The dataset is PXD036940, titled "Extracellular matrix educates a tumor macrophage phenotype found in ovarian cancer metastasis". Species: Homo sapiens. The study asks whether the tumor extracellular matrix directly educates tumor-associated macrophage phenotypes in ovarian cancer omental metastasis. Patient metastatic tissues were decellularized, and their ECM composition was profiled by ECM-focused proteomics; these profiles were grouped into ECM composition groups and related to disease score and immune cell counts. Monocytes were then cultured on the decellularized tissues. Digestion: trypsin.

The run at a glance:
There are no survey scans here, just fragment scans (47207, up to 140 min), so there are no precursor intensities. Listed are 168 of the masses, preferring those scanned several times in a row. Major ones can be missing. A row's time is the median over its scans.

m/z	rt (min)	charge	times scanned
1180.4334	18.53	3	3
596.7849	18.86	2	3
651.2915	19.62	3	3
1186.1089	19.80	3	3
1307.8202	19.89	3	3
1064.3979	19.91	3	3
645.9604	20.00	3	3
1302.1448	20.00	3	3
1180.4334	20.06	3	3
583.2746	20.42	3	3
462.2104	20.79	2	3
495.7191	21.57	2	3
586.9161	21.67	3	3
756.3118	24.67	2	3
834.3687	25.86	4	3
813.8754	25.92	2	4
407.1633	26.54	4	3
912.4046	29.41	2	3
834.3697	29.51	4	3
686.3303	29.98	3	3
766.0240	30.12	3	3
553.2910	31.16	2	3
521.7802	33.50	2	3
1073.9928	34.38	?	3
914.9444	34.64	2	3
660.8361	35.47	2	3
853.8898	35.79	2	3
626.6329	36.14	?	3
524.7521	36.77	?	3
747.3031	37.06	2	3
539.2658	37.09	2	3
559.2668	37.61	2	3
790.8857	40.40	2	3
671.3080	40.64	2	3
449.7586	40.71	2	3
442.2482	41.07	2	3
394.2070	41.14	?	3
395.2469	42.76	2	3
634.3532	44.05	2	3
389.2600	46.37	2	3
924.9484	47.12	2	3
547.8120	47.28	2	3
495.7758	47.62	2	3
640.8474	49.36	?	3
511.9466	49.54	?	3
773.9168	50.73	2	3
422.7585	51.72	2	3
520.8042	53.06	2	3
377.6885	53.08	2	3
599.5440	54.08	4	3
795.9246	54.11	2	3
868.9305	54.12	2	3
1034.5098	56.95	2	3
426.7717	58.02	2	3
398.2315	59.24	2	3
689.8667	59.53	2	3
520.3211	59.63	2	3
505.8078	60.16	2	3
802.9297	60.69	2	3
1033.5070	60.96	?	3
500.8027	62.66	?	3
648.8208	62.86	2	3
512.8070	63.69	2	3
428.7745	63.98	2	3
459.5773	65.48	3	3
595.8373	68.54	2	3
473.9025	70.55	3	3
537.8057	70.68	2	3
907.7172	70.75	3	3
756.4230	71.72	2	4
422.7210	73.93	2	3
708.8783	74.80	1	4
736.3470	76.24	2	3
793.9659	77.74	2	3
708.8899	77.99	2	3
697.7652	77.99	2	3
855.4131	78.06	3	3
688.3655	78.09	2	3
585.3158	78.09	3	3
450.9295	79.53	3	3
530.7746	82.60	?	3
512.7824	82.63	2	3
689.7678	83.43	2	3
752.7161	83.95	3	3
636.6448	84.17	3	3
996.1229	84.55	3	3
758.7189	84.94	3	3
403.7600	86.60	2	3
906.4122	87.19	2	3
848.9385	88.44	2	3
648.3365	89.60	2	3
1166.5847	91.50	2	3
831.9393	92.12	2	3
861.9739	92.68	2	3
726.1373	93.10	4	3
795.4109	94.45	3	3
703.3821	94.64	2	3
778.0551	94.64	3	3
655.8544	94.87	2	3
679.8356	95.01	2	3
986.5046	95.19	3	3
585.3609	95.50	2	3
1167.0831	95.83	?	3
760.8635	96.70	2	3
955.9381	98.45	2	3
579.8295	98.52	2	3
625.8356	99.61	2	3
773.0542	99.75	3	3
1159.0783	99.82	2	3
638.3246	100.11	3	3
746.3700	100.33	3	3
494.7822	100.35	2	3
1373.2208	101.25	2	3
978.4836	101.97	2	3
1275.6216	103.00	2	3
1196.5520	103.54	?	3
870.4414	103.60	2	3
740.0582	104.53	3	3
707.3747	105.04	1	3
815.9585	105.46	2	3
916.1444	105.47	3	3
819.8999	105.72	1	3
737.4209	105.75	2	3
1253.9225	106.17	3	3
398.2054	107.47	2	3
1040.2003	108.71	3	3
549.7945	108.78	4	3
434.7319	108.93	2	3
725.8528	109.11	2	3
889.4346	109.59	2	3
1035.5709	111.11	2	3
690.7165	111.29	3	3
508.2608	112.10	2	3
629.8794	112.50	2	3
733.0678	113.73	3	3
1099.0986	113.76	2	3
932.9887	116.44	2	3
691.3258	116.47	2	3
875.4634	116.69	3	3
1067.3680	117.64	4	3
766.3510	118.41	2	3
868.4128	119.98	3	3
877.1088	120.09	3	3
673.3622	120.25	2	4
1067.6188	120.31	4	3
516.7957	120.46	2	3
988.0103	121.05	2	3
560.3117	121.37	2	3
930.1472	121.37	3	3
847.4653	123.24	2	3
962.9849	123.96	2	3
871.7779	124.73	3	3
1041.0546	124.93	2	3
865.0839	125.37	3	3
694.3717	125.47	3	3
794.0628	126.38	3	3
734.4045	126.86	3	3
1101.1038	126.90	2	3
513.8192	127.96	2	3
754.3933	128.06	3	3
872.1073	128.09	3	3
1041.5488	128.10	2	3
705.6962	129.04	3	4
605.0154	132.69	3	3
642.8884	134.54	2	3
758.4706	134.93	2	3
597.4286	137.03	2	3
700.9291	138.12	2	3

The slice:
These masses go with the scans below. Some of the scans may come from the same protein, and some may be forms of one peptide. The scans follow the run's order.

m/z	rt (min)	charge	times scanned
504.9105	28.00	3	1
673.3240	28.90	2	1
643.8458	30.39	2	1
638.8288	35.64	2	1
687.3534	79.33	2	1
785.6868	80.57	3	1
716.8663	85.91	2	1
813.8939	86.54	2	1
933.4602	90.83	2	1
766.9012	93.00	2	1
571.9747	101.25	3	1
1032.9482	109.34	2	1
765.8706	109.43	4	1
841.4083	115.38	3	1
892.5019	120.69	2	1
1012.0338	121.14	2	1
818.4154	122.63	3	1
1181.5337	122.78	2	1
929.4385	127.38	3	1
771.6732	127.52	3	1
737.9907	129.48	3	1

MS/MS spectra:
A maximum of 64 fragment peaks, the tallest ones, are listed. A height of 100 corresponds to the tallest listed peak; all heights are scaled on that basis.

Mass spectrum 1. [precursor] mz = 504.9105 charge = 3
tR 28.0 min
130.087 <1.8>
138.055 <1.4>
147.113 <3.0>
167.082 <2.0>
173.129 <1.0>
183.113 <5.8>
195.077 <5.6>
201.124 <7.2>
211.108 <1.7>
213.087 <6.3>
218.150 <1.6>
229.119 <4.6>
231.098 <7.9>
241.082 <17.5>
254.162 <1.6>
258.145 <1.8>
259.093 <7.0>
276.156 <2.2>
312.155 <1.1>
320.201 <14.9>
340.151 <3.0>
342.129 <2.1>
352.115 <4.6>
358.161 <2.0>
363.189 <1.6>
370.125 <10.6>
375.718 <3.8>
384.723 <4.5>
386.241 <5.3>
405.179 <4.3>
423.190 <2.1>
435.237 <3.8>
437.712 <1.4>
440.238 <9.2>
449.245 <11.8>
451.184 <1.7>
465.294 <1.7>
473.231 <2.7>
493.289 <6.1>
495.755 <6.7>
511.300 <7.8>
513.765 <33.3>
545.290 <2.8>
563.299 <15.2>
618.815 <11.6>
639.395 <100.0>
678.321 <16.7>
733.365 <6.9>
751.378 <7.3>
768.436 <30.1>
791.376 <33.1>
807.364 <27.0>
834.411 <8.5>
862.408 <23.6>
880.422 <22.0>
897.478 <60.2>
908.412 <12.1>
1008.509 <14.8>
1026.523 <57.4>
What it could be:
#1 EEEVEEEPRPAAK 99%
Protein: Band 4.1-like protein 2 (EPB41L2, O43491)
Annotation:
130.09,y1-17
147.11,y1
201.12,y2-17
211.11,int. EV-18
218.15,y2
229.12,int. EV
231.10,a2
241.08,b2-18
254.16,int. PR
259.09,b2
320.20,y6^2
340.15,int. EEV-18
358.16,int. EEV
370.13,b3-18
375.72,y7-18^2
384.72,y7^2
386.24,y4
440.24,y8-18^2
449.25,y8^2
493.29,int. PRPAA
513.77,y9^2
563.30,y10^2
618.82,y11-18^2
639.40,y6
768.44,y7
897.48,y8
1008.51,y9-18
1026.52,y9

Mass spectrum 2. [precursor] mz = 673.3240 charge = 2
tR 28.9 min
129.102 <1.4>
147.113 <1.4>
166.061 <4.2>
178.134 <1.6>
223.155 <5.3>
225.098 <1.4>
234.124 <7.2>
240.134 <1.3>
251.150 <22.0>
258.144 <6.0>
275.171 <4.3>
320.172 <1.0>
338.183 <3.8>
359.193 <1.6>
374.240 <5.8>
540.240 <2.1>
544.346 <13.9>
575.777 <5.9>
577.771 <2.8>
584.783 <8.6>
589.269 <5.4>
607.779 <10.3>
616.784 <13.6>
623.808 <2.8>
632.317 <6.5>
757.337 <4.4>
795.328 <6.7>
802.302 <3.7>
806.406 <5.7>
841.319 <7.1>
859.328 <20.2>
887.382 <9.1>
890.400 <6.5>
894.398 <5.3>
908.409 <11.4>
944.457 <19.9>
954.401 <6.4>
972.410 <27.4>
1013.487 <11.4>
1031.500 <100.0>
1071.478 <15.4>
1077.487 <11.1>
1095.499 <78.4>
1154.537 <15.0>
What it could be:
#1 LHSSDM[Oxidation]N[Deamidated]GLVQK 99%
Protein: Laminin subunit alpha-4 (LAMA4, Q16363)
Annotation:
129.10,y1-18
147.11,y1
223.16,a2
225.10,int. HS
251.15,b2
258.14,y2-17
275.17,y2
320.17,b3-18
338.18,b3
374.24,y3
540.24,b5
544.35,y5
584.78,y11-64^2
607.78,y11-18^2
616.78,y11^2
795.33,b8-64
802.30,b7
806.41,y7
841.32,b8-18
859.33,b8
908.41,b9-64
944.46,y9-64
954.40,b9-18
972.41,b9
1031.50,y10-64
1071.48,b10
1077.49,y10-18
1095.50,y10

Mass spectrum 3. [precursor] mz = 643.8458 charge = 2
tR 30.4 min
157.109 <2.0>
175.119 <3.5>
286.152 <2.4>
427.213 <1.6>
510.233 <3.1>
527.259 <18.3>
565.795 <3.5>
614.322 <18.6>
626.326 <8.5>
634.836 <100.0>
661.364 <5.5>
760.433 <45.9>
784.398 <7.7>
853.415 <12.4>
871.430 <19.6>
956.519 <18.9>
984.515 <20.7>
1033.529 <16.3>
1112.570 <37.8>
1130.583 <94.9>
What it could be:
#1 RPASN[Deamidated]VSASIQR 99%
Protein: Laminin subunit alpha-4 (LAMA4, Q16363)
Annotation:
157.11,y1-18
175.12,y1
286.15,y2-17
427.21,b9-18^2
510.23,b5-17
527.26,b5
565.80,y11^2
626.33,b6
634.84,parent-18^2
661.36,y6
760.43,y7
784.40,b8
853.42,b9-18
871.43,b9
956.52,a10
984.52,b10
1033.53,y10
1112.57,b11
1130.58,y11

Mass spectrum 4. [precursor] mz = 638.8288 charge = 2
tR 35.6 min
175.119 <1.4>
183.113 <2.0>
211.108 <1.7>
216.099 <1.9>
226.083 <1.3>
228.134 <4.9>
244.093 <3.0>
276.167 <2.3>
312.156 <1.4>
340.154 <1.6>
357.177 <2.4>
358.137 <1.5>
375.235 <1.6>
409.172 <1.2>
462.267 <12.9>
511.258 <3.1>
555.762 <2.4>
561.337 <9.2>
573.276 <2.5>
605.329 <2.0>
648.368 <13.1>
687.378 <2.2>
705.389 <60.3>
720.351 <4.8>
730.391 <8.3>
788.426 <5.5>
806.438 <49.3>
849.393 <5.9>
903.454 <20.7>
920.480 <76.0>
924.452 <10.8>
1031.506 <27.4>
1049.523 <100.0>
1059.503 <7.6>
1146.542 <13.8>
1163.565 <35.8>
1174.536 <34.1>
What it could be:
#1 INENTGSVSVTR 99%
Protein: Cadherin-13 (CDH13, P55290)
Annotation:
175.12,y1
211.11,b2-17
216.10,int. NT
226.08,int. NE-18
228.13,b2
244.09,int. NE
276.17,y2
340.15,b3-17
357.18,b3
358.14,int. NEN
375.24,y3
462.27,y4
561.34,y5
573.28,y11-18^2
648.37,y6
687.38,y7-18
705.39,y7
788.43,y8-18
806.44,y8
903.45,y9-17
920.48,y9
1031.51,y10-18
1049.52,y10
1146.54,y11-17
1163.57,y11

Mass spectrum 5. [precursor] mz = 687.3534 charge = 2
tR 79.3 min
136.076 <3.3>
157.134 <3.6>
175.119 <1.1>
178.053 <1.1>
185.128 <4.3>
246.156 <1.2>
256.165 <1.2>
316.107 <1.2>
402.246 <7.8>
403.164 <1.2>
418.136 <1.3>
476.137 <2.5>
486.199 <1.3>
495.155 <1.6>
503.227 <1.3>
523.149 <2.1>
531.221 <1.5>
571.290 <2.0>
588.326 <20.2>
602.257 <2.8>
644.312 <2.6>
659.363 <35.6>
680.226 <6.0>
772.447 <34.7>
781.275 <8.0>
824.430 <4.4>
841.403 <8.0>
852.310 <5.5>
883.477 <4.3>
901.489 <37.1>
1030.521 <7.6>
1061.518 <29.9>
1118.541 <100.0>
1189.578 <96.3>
What it could be:
#1 ALAGC[Carbamidomethyl]ELAWGVAR 99%
Protein: Perilipin-1 (PLIN1, O60240)
Annotation:
157.13,a2
175.12,y1
185.13,b2
246.16,y2
256.17,b3
402.25,y4
403.16,int. C[Carbamidomethyl]EL
418.14,int. AGC[Carbamidomethyl]E
588.33,y5
602.26,b6
659.36,y6
772.45,y7
883.48,y8-18
901.49,y8
1061.52,y9
1118.54,y10
1189.58,y11

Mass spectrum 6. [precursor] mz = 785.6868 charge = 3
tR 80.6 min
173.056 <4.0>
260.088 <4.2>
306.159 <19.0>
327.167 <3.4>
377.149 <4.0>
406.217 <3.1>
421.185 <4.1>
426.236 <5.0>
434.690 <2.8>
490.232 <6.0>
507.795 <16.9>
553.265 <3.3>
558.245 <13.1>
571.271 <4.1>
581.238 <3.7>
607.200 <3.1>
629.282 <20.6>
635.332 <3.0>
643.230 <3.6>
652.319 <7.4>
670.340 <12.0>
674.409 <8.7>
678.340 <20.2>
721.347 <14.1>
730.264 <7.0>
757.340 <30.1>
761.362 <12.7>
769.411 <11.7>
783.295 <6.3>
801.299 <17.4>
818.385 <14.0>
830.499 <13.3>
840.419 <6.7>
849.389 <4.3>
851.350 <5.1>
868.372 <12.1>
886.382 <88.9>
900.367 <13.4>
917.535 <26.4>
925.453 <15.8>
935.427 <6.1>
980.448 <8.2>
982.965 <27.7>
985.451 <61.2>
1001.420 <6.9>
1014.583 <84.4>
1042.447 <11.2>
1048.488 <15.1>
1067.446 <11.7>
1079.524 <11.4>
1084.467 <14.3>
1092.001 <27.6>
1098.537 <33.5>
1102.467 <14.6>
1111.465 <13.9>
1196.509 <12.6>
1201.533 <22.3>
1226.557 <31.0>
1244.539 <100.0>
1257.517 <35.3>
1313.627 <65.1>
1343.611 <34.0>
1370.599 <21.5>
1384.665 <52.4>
What it could be:
#1 [Carbamyl]-ESMDTINHASQLVEQAHDMR 85%
Protein: Laminin subunit alpha-4 (LAMA4, Q16363)
Annotation:
173.06,b1
260.09,b2
306.16,y2
421.19,y3
434.69,y7-18^2
558.25,y4
607.20,b5
629.28,y5
757.34,y6
761.36,y13^2
818.39,y14^2
868.37,y7-18
886.38,y7
925.45,y16^2
982.97,y17^2
985.45,y8
1048.49,y18^2
1092.00,y19^2
1098.54,y9
1257.52,b11
1313.63,y11
1370.60,b12
1384.67,y12

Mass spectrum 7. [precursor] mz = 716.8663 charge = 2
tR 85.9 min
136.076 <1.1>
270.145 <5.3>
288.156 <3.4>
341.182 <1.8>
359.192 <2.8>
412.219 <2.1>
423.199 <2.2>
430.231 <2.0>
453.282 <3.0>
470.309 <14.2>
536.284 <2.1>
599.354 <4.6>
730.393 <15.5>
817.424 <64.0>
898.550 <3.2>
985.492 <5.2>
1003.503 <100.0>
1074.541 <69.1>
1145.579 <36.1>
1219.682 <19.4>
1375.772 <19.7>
What it could be:
#1 SSLAAWSMEPVVR 99%
Protein: Perilipin-1 (PLIN1, O60240)
Annotation:
270.15,b3-18
288.16,b3
341.18,b4-18
359.19,b4
412.22,b5-18
430.23,b5
453.28,y4-17
470.31,y4
599.35,y5
730.39,y6
817.42,y7
985.49,y8-18
1003.50,y8
1074.54,y9
1145.58,y10

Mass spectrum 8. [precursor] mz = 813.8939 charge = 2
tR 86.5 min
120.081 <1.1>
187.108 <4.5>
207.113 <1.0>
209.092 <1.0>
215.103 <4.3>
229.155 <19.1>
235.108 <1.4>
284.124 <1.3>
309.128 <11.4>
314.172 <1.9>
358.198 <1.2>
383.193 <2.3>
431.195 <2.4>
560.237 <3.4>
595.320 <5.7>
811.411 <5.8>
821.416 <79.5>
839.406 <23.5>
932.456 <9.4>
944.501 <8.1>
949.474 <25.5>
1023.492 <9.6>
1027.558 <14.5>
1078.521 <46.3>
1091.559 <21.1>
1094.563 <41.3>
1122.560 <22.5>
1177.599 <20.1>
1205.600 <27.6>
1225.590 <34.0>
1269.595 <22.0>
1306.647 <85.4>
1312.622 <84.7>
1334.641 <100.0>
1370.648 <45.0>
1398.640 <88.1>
What it could be:
#1 VSDSFFRPSVM[Oxidation]EPI 99%
Protein: Perilipin-1 (PLIN1, O60240)
Annotation:
120.08,F immonium
187.11,b2
229.16,y2
284.12,b3-18
358.20,y3
431.20,int. PSVM[Oxidation]
560.24,int. PSVM[Oxidation]E
811.41,a7
839.41,b7
1023.49,b9
1027.56,y9-64
1091.56,y9
1094.56,a10
1122.56,b10
1205.60,b11-64
1269.60,b11
1334.64,b12-64
1370.65,a12
1398.64,b12

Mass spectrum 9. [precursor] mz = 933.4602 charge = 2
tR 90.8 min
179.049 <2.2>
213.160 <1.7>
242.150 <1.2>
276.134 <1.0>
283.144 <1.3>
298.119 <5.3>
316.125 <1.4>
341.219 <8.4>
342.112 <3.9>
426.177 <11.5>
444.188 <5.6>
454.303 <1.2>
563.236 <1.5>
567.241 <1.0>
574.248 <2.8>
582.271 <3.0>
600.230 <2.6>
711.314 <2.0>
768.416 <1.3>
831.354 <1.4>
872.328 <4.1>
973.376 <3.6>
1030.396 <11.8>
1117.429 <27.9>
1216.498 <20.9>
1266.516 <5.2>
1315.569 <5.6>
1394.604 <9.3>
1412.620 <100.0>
What it could be:
#1 VLQLPVVSGTC[Carbamidomethyl]EC[Carbamidomethyl]FQ[Deamidated]K 60%
Protein: Perilipin-1 (PLIN1, O60240), if the peptide is right
Annotation:
213.16,b2
242.15,int. LQ
341.22,b3
454.30,b4
872.33,y6
973.38,y7
1030.40,y8
1117.43,y9
1216.50,y10
1315.57,y11
1394.60,y12-18
1412.62,y12

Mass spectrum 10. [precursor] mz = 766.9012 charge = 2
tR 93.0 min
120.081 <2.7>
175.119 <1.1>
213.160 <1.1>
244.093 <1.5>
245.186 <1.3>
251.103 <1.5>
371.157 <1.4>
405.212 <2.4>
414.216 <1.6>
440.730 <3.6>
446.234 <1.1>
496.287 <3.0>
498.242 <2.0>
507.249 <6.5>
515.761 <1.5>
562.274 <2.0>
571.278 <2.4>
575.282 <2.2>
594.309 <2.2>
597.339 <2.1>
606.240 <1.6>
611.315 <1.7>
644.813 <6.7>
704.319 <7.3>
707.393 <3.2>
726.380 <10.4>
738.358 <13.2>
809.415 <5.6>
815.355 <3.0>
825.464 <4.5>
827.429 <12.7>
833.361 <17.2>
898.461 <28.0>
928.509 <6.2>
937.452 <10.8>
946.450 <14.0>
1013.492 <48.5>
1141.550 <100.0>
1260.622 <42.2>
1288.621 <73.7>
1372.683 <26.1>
What it could be:
#1 RPELTETADQFIL 99%
Protein: Laminin subunit alpha-4 (LAMA4, Q16363)
Annotation:
120.08,F immonium
244.09,int. DQ
245.19,y2
405.21,b7-18^2
414.22,b7^2
440.73,b8-18^2
496.29,b4
498.24,b9-18^2
507.25,b9^2
562.27,b10-18^2
571.28,b10^2
597.34,b5
644.81,b11^2
726.38,b6
809.42,b7-18
827.43,b7
898.46,b8
1013.49,b9
1141.55,b10
1260.62,a11
1288.62,b11

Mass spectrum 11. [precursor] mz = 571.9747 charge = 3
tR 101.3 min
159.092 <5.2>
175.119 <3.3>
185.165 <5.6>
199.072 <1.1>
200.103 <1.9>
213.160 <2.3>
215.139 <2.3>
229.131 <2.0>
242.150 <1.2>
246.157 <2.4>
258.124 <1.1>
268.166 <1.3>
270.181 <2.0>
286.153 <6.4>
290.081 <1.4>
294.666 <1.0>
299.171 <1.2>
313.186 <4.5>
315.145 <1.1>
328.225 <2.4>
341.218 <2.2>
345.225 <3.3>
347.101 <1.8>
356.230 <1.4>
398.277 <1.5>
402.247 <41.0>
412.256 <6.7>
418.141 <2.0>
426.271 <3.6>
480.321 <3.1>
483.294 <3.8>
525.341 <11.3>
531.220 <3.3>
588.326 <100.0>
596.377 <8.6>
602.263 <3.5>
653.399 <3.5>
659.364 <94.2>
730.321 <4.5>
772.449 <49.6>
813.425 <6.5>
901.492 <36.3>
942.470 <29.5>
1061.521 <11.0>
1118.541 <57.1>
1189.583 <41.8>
Compared with scan 5, the neutral mass is about 340.21 Da heavier. Shared peaks include that scan's y4, y5, y6, y7, y8, y9, y10 and y11. Shifted by that mass: scan 5's b2 to 525.34 (b6 here), b3 to 596.38 (b7 here), b6 to 942.47 (b10 here).
What it could be:
#1 VLGAALAGC[Carbamidomethyl]ELAWGVAR 99%
Protein: Perilipin-1 (PLIN1, O60240)
Annotation:
159.09,W immonium
175.12,y1
185.17,a2
200.10,int. GAA
213.16,b2
229.13,y2-17
242.15,int. LGA
246.16,y2
258.12,int. AW
270.18,b3
286.15,y5-17^2
290.08,int. C[Carbamidomethyl]E
294.67,y5^2
313.19,int. LGAA
315.15,int. AWG
341.22,b4
345.23,y3
347.10,int. GC[Carbamidomethyl]E
402.25,y4
412.26,b5
418.14,int. AGC[Carbamidomethyl]E
525.34,b6
588.33,y5
596.38,b7
653.40,b8
659.36,y6
772.45,y7
813.43,b9
901.49,y8
942.47,b10
1061.52,y9
1118.54,y10
1189.58,y11

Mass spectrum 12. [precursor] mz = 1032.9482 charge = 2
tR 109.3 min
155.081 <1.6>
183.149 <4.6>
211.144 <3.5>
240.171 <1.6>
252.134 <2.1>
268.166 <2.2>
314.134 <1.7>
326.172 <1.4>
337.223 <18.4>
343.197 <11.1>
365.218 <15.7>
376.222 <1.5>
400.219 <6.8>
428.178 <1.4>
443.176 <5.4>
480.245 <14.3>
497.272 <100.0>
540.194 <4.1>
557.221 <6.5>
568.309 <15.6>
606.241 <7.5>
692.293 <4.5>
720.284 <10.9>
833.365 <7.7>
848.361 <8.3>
What it could be:
#1 NPTDEYLEGMMSEAPGPIN 90%
Protein: Myosin regulatory light polypeptide 9 (MYL9, P24844)
Annotation:
155.08,int. PG
183.15,int. PI-28
211.14,int. PI
252.13,int. PGP
268.17,int. GPI
314.13,int. PTD
326.17,y3-17
343.20,y3
365.22,int. PGPI
400.22,y4
428.18,b4
443.18,int. PTDE
480.25,y5-17
497.27,y5
540.19,b5-17
557.22,b5
568.31,y6
606.24,int. PTDEY
692.29,a6
720.28,b6
833.37,b7

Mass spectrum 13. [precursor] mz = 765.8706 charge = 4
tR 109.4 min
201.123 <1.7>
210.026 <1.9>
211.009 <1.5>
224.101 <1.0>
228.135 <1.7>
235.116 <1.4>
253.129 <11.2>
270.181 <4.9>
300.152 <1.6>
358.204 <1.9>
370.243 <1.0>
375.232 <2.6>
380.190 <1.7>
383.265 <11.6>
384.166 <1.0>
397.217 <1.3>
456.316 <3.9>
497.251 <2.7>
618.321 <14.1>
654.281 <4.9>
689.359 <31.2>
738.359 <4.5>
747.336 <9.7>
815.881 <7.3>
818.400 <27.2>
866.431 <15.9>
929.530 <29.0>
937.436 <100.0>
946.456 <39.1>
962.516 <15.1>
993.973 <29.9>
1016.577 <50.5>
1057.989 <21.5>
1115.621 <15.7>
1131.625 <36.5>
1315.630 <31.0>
What it could be:
#1 SNLSHDLVQEAIDHAQDLQQEANELSR 90%
Protein: Laminin subunit alpha-4 (LAMA4, Q16363)
Annotation:
201.12,int. LS
228.14,int. NL
300.15,int. AID
358.20,y3-17
375.23,y3
618.32,y5
654.28,b6
689.36,y6
815.88,b15^2
818.40,y7
866.43,b8
937.44,b17^2
946.46,y8
993.97,b18^2
1057.99,b19^2

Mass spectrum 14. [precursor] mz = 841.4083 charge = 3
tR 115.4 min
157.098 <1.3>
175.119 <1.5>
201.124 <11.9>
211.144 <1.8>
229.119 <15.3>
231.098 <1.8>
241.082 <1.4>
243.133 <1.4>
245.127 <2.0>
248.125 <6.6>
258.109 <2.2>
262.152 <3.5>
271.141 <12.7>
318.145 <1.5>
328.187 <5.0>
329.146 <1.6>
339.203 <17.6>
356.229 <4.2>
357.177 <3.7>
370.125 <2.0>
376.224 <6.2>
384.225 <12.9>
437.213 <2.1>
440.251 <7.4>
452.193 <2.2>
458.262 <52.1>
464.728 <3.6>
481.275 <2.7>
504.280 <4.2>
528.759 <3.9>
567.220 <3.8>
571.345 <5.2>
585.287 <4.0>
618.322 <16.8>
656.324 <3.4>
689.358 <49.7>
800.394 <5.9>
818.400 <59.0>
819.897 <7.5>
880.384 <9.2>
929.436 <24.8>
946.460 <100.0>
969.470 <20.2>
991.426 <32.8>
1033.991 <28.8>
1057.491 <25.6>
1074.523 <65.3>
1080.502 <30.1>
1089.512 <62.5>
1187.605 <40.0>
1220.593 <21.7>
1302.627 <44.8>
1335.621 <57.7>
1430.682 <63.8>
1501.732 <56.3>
Compared with scan 13, this peptide measures about 538.25 Da lighter. Recurring here: that scan's y5, y6, y7 and y8. Shifted by that mass: that scan's b8 to 328.19 (b3 here).
What it could be:
#1 DLVQEAIDHAQDLQQEANELSR 99%
Protein: Laminin subunit alpha-4 (LAMA4, Q16363)
Annotation:
175.12,y1
201.12,a2
229.12,b2
243.13,int. EL
245.13,y2-17
258.11,int. QE
262.15,y2
328.19,b3
329.15,int. QEA
357.18,int. VQE
437.21,int. AIDH
452.19,int. DHAQ
464.73,y8-18^2
504.28,y4
528.76,y9-18^2
585.29,b5
618.32,y5
656.32,b6
689.36,y6
800.39,y7-18
818.40,y7
819.90,y14^2
929.44,y8-17
946.46,y8
969.47,y17^2
1033.99,y18^2
1057.49,y9-17
1074.52,y9
1089.51,y19-17^2
1187.61,y10
1220.59,b11
1302.63,y11
1335.62,b12
1430.68,y12
1501.73,y13

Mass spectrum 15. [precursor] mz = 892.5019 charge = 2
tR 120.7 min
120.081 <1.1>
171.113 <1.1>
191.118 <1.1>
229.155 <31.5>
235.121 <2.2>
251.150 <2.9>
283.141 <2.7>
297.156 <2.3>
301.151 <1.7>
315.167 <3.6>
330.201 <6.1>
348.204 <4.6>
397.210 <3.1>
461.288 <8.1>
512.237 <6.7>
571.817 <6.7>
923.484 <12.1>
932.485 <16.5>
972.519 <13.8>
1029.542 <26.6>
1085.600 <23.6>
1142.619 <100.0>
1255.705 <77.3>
What it could be:
#1 LPHLPGLEDLGIQATPL 99%
Protein: NADH dehydrogenase [ubiquinone] 1 alpha subcomplex subunit 9, mitochondrial (NDUFA9, Q16795)
Annotation:
171.11,int. GL
229.16,y2
235.12,int. PH
251.15,int. HL
283.14,int. QAT-18
301.15,int. QAT
330.20,y3
348.20,b3
397.21,int. PGLE
461.29,b4
512.24,int. PGLED
571.82,b11^2
972.52,b9
1085.60,b10
1142.62,b11
1255.71,b12

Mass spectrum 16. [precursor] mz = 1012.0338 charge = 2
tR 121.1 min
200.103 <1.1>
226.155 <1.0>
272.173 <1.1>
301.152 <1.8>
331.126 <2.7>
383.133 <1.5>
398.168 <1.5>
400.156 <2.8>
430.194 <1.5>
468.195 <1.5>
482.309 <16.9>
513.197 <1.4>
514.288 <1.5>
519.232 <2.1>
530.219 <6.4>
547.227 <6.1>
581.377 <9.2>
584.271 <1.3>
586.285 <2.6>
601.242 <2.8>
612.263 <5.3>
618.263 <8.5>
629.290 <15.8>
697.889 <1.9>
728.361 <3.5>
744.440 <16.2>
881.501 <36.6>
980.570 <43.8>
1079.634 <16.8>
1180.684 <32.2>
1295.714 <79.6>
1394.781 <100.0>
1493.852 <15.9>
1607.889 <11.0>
What it could be:
#1 [Carbamyl]-GVTDNVVDTVVHYVPLPR 60%
Protein: Perilipin-1 (PLIN1, O60240), if the peptide is right
Annotation:
200.10,b2
272.17,y2
301.15,b3
331.13,int. TDN
398.17,b4-18
430.19,int. VTDN
482.31,y4
513.20,b5-17
530.22,b5
581.38,y5
612.26,b6-17
629.29,b6
697.89,y12^2
728.36,b7
744.44,y6
881.50,y7
980.57,y8
1079.63,y9
1180.68,y10
1295.71,y11
1394.78,y12
1493.85,y13
1607.89,y14

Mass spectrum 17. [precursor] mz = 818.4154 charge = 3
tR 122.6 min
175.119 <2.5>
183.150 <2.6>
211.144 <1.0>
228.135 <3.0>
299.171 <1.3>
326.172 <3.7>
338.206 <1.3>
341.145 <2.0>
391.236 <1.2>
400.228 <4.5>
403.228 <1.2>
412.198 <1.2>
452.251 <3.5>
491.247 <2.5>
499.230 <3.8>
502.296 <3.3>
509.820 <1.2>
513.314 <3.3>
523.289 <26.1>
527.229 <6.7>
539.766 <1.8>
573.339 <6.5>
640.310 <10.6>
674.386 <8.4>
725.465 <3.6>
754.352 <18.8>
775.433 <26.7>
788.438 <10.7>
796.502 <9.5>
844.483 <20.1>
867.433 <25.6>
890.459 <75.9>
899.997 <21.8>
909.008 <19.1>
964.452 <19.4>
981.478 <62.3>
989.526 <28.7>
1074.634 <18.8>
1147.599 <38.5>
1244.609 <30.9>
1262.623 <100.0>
What it could be:
#1 DPAGWLNINPIN[Deamidated]GTVDTTAVLDR 90%
Protein: Cadherin-13 (CDH13, P55290)
Annotation:
175.12,y1
183.15,int. PI-28
211.14,int. PI
228.14,int. LN
326.17,int. PIN[Deamidated]
341.15,b4
403.23,y3
412.20,int. PAGW
499.23,a5
502.30,y4
527.23,b5
573.34,y5
640.31,b6
674.39,y6
754.35,b7
775.43,y7
867.43,b8
890.46,y8
964.45,b9-17
981.48,b9
989.53,y9
1147.60,y11
1244.61,y12-18
1262.62,y12

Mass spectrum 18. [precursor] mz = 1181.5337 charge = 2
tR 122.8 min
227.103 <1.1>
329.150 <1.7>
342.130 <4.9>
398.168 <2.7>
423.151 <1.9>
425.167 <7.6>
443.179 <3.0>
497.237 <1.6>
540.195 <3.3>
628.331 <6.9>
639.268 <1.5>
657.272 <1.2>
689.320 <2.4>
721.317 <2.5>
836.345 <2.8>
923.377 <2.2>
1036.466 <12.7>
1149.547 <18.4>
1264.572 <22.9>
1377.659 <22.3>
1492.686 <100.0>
What it could be:
#1 KGEFSGDDSLLDLDPEDTVFY 90%
Protein: Laminin subunit alpha-4 (LAMA4, Q16363)
Annotation:
227.10,int. PE
329.15,y2
342.13,int. DPE
443.18,int. PEDT
689.32,int. PEDTVF
721.32,b7
836.35,b8
923.38,b9
1036.47,b10
1149.55,b11
1264.57,b12
1377.66,b13
1492.69,b14

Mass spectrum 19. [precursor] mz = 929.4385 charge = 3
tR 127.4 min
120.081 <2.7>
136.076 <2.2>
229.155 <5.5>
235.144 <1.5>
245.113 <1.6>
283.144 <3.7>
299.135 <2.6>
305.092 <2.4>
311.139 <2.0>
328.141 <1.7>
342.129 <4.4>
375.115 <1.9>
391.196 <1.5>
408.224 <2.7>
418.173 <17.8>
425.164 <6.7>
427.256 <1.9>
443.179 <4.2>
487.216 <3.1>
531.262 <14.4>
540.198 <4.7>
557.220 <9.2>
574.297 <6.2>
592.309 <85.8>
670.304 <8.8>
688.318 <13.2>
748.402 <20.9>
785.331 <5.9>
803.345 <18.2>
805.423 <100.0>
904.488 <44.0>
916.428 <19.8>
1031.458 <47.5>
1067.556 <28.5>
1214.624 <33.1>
What it could be:
#1 SGDDSLLDLDPEDTVFYVGGVPSNFK 90%
Protein: Laminin subunit alpha-4 (LAMA4, Q16363)
Annotation:
120.08,F immonium
136.08,Y immonium
283.14,int. FY-28
299.14,int. PSN
311.14,int. FY
342.13,int. DPE
375.12,b4
391.20,y3-17
408.22,y3
443.18,int. PEDT
557.22,b6-18
574.30,y5-18
592.31,y5
670.30,b7-18
688.32,b7
748.40,y7
785.33,b8-18
803.35,b8
805.42,y8
904.49,y9
916.43,b9
1031.46,b10
1067.56,y10
1214.62,y11

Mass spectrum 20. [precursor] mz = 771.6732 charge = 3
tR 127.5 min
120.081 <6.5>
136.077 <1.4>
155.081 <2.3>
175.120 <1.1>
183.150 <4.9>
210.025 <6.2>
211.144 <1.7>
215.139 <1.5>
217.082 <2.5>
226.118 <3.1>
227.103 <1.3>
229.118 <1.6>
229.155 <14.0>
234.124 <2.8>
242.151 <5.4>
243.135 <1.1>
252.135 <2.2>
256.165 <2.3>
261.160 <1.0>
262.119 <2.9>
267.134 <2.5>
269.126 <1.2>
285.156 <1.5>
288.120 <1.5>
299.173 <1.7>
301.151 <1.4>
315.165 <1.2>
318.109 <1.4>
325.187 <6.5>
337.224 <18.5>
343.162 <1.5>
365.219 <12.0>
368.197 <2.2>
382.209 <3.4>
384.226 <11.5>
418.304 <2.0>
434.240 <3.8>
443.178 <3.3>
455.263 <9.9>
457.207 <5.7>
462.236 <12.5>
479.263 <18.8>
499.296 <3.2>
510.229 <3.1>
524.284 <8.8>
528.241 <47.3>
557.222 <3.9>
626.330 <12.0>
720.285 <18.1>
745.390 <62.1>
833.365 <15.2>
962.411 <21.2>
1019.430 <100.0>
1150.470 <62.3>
Compared with scan 12, this peptide measures about 248.12 Da heavier. The peaks in common include scan 12's b5, b6 and b7. Shifted by that mass: that scan's y5 to 745.39 (y7 here).
What it could be:
#1 NPTDEYLEGMMSEAPGPINFT 90%
Protein: Myosin regulatory light polypeptide 9 (MYL9, P24844)
Annotation:
120.08,F immonium
136.08,Y immonium
155.08,int. PG
183.15,int. PI-28
211.14,int. PI
215.14,int. LE-28
217.08,int. TD
226.12,int. APG
234.12,int. NF-28
243.14,int. LE
252.14,int. PGP
262.12,int. NF
267.13,y2
285.16,a3
288.12,int. SEA
318.11,int. EGM
325.19,int. PIN
365.22,int. PGPI
382.21,int. GPIN
443.18,int. PTDE
479.26,int. PGPIN
557.22,b5
626.33,int. PGPINF
720.29,b6
745.39,y7
833.37,b7
962.41,b8
1019.43,b9
1150.47,b10

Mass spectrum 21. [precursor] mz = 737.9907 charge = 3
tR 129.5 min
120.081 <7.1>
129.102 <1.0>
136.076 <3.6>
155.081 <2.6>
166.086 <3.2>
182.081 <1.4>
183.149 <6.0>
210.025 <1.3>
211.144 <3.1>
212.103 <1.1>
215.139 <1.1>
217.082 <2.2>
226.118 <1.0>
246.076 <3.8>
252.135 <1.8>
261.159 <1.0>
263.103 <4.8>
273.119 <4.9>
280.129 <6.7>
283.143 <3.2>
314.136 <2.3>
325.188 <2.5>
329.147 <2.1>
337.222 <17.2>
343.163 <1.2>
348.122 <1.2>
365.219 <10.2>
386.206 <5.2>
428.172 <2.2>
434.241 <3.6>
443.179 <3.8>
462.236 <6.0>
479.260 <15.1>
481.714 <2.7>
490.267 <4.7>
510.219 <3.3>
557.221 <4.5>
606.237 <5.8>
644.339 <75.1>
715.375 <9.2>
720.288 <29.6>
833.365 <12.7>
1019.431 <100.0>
Compared with scan 20, the neutral mass is about 101.05 Da lighter. The peaks in common include that scan's b5, b6, b7 and b9. Shifted by that mass: that scan's y2 to 166.09 (y1 here), y7 to 644.34 (y6 here).
What it could be:
#1 NPTDEYLEGMMSEAPGPINF 99%
Protein: Myosin regulatory light polypeptide 9 (MYL9, P24844)
Annotation:
120.08,F immonium
136.08,Y immonium
155.08,int. PG
166.09,y1
183.15,int. PI-28
211.14,int. PI
212.10,b2
217.08,int. TD
226.12,int. APG
252.14,int. PGP
263.10,y2-17
280.13,y2
314.14,int. PTD
325.19,int. PIN
348.12,int. MSE
365.22,int. PGPI
428.17,b4
443.18,int. PTDE
479.26,int. PGPIN
490.27,y4
557.22,b5
606.24,int. PTDEY
644.34,y6
715.38,y7
720.29,b6
833.37,b7
1019.43,b9

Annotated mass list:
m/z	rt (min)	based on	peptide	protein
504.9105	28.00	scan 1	EEEVEEEPRPAAK	EPB41L2
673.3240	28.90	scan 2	LHSSDM[Oxidation]N[Deamidated]GLVQK	LAMA4
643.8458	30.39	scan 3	RPASN[Deamidated]VSASIQR	LAMA4
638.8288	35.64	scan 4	INENTGSVSVTR	CDH13
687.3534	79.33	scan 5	ALAGC[Carbamidomethyl]ELAWGVAR	PLIN1
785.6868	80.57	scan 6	[Carbamyl]-ESMDTINHASQLVEQAHDMR	LAMA4
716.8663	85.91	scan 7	SSLAAWSMEPVVR	PLIN1
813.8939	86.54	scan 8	VSDSFFRPSVM[Oxidation]EPI	PLIN1
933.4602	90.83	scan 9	VLQLPVVSGTC[Carbamidomethyl]EC[Carbamidomethyl]FQ[Deamidated]K (uncertain)	PLIN1, if the peptide is right
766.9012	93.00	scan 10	RPELTETADQFIL	LAMA4
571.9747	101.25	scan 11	VLGAALAGC[Carbamidomethyl]ELAWGVAR	PLIN1
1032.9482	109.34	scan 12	NPTDEYLEGMMSEAPGPIN	MYL9
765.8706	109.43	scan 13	SNLSHDLVQEAIDHAQDLQQEANELSR	LAMA4
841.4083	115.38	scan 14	DLVQEAIDHAQDLQQEANELSR	LAMA4
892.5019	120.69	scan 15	LPHLPGLEDLGIQATPL	NDUFA9
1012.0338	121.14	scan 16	[Carbamyl]-GVTDNVVDTVVHYVPLPR (uncertain)	PLIN1, if the peptide is right
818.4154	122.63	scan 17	DPAGWLNINPIN[Deamidated]GTVDTTAVLDR	CDH13
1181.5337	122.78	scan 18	KGEFSGDDSLLDLDPEDTVFY	LAMA4
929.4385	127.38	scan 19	SGDDSLLDLDPEDTVFYVGGVPSNFK	LAMA4
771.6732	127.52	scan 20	NPTDEYLEGMMSEAPGPINFT	MYL9
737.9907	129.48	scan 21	NPTDEYLEGMMSEAPGPINF	MYL9

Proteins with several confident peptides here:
- Scans 2, 3, 6, 10, 13, 14, 18 and 19: 8 peptides of Laminin subunit alpha-4 (LAMA4, Q16363). These scans cover residues 373-392, 580-606, 608-619, 806-817, 871-883 and 963-992 of its 1823 residues.
- Scans 4 and 17: 2 peptides of Cadherin-13 (CDH13, P55290). These scans cover residues 190-201 and 519-541 of its 713 residues.
- Scans 5, 7, 8 and 11: 4 peptides of Perilipin-1 (PLIN1, O60240). These scans cover residues 66-78, 142-158 and 496-509 of its 522 residues. Scans 9 and 16 may belong here too.
- Scans 12, 20 and 21: 3 peptides of Myosin regulatory light polypeptide 9 (MYL9, P24844). These scans cover residues 64-84 of its 172 residues.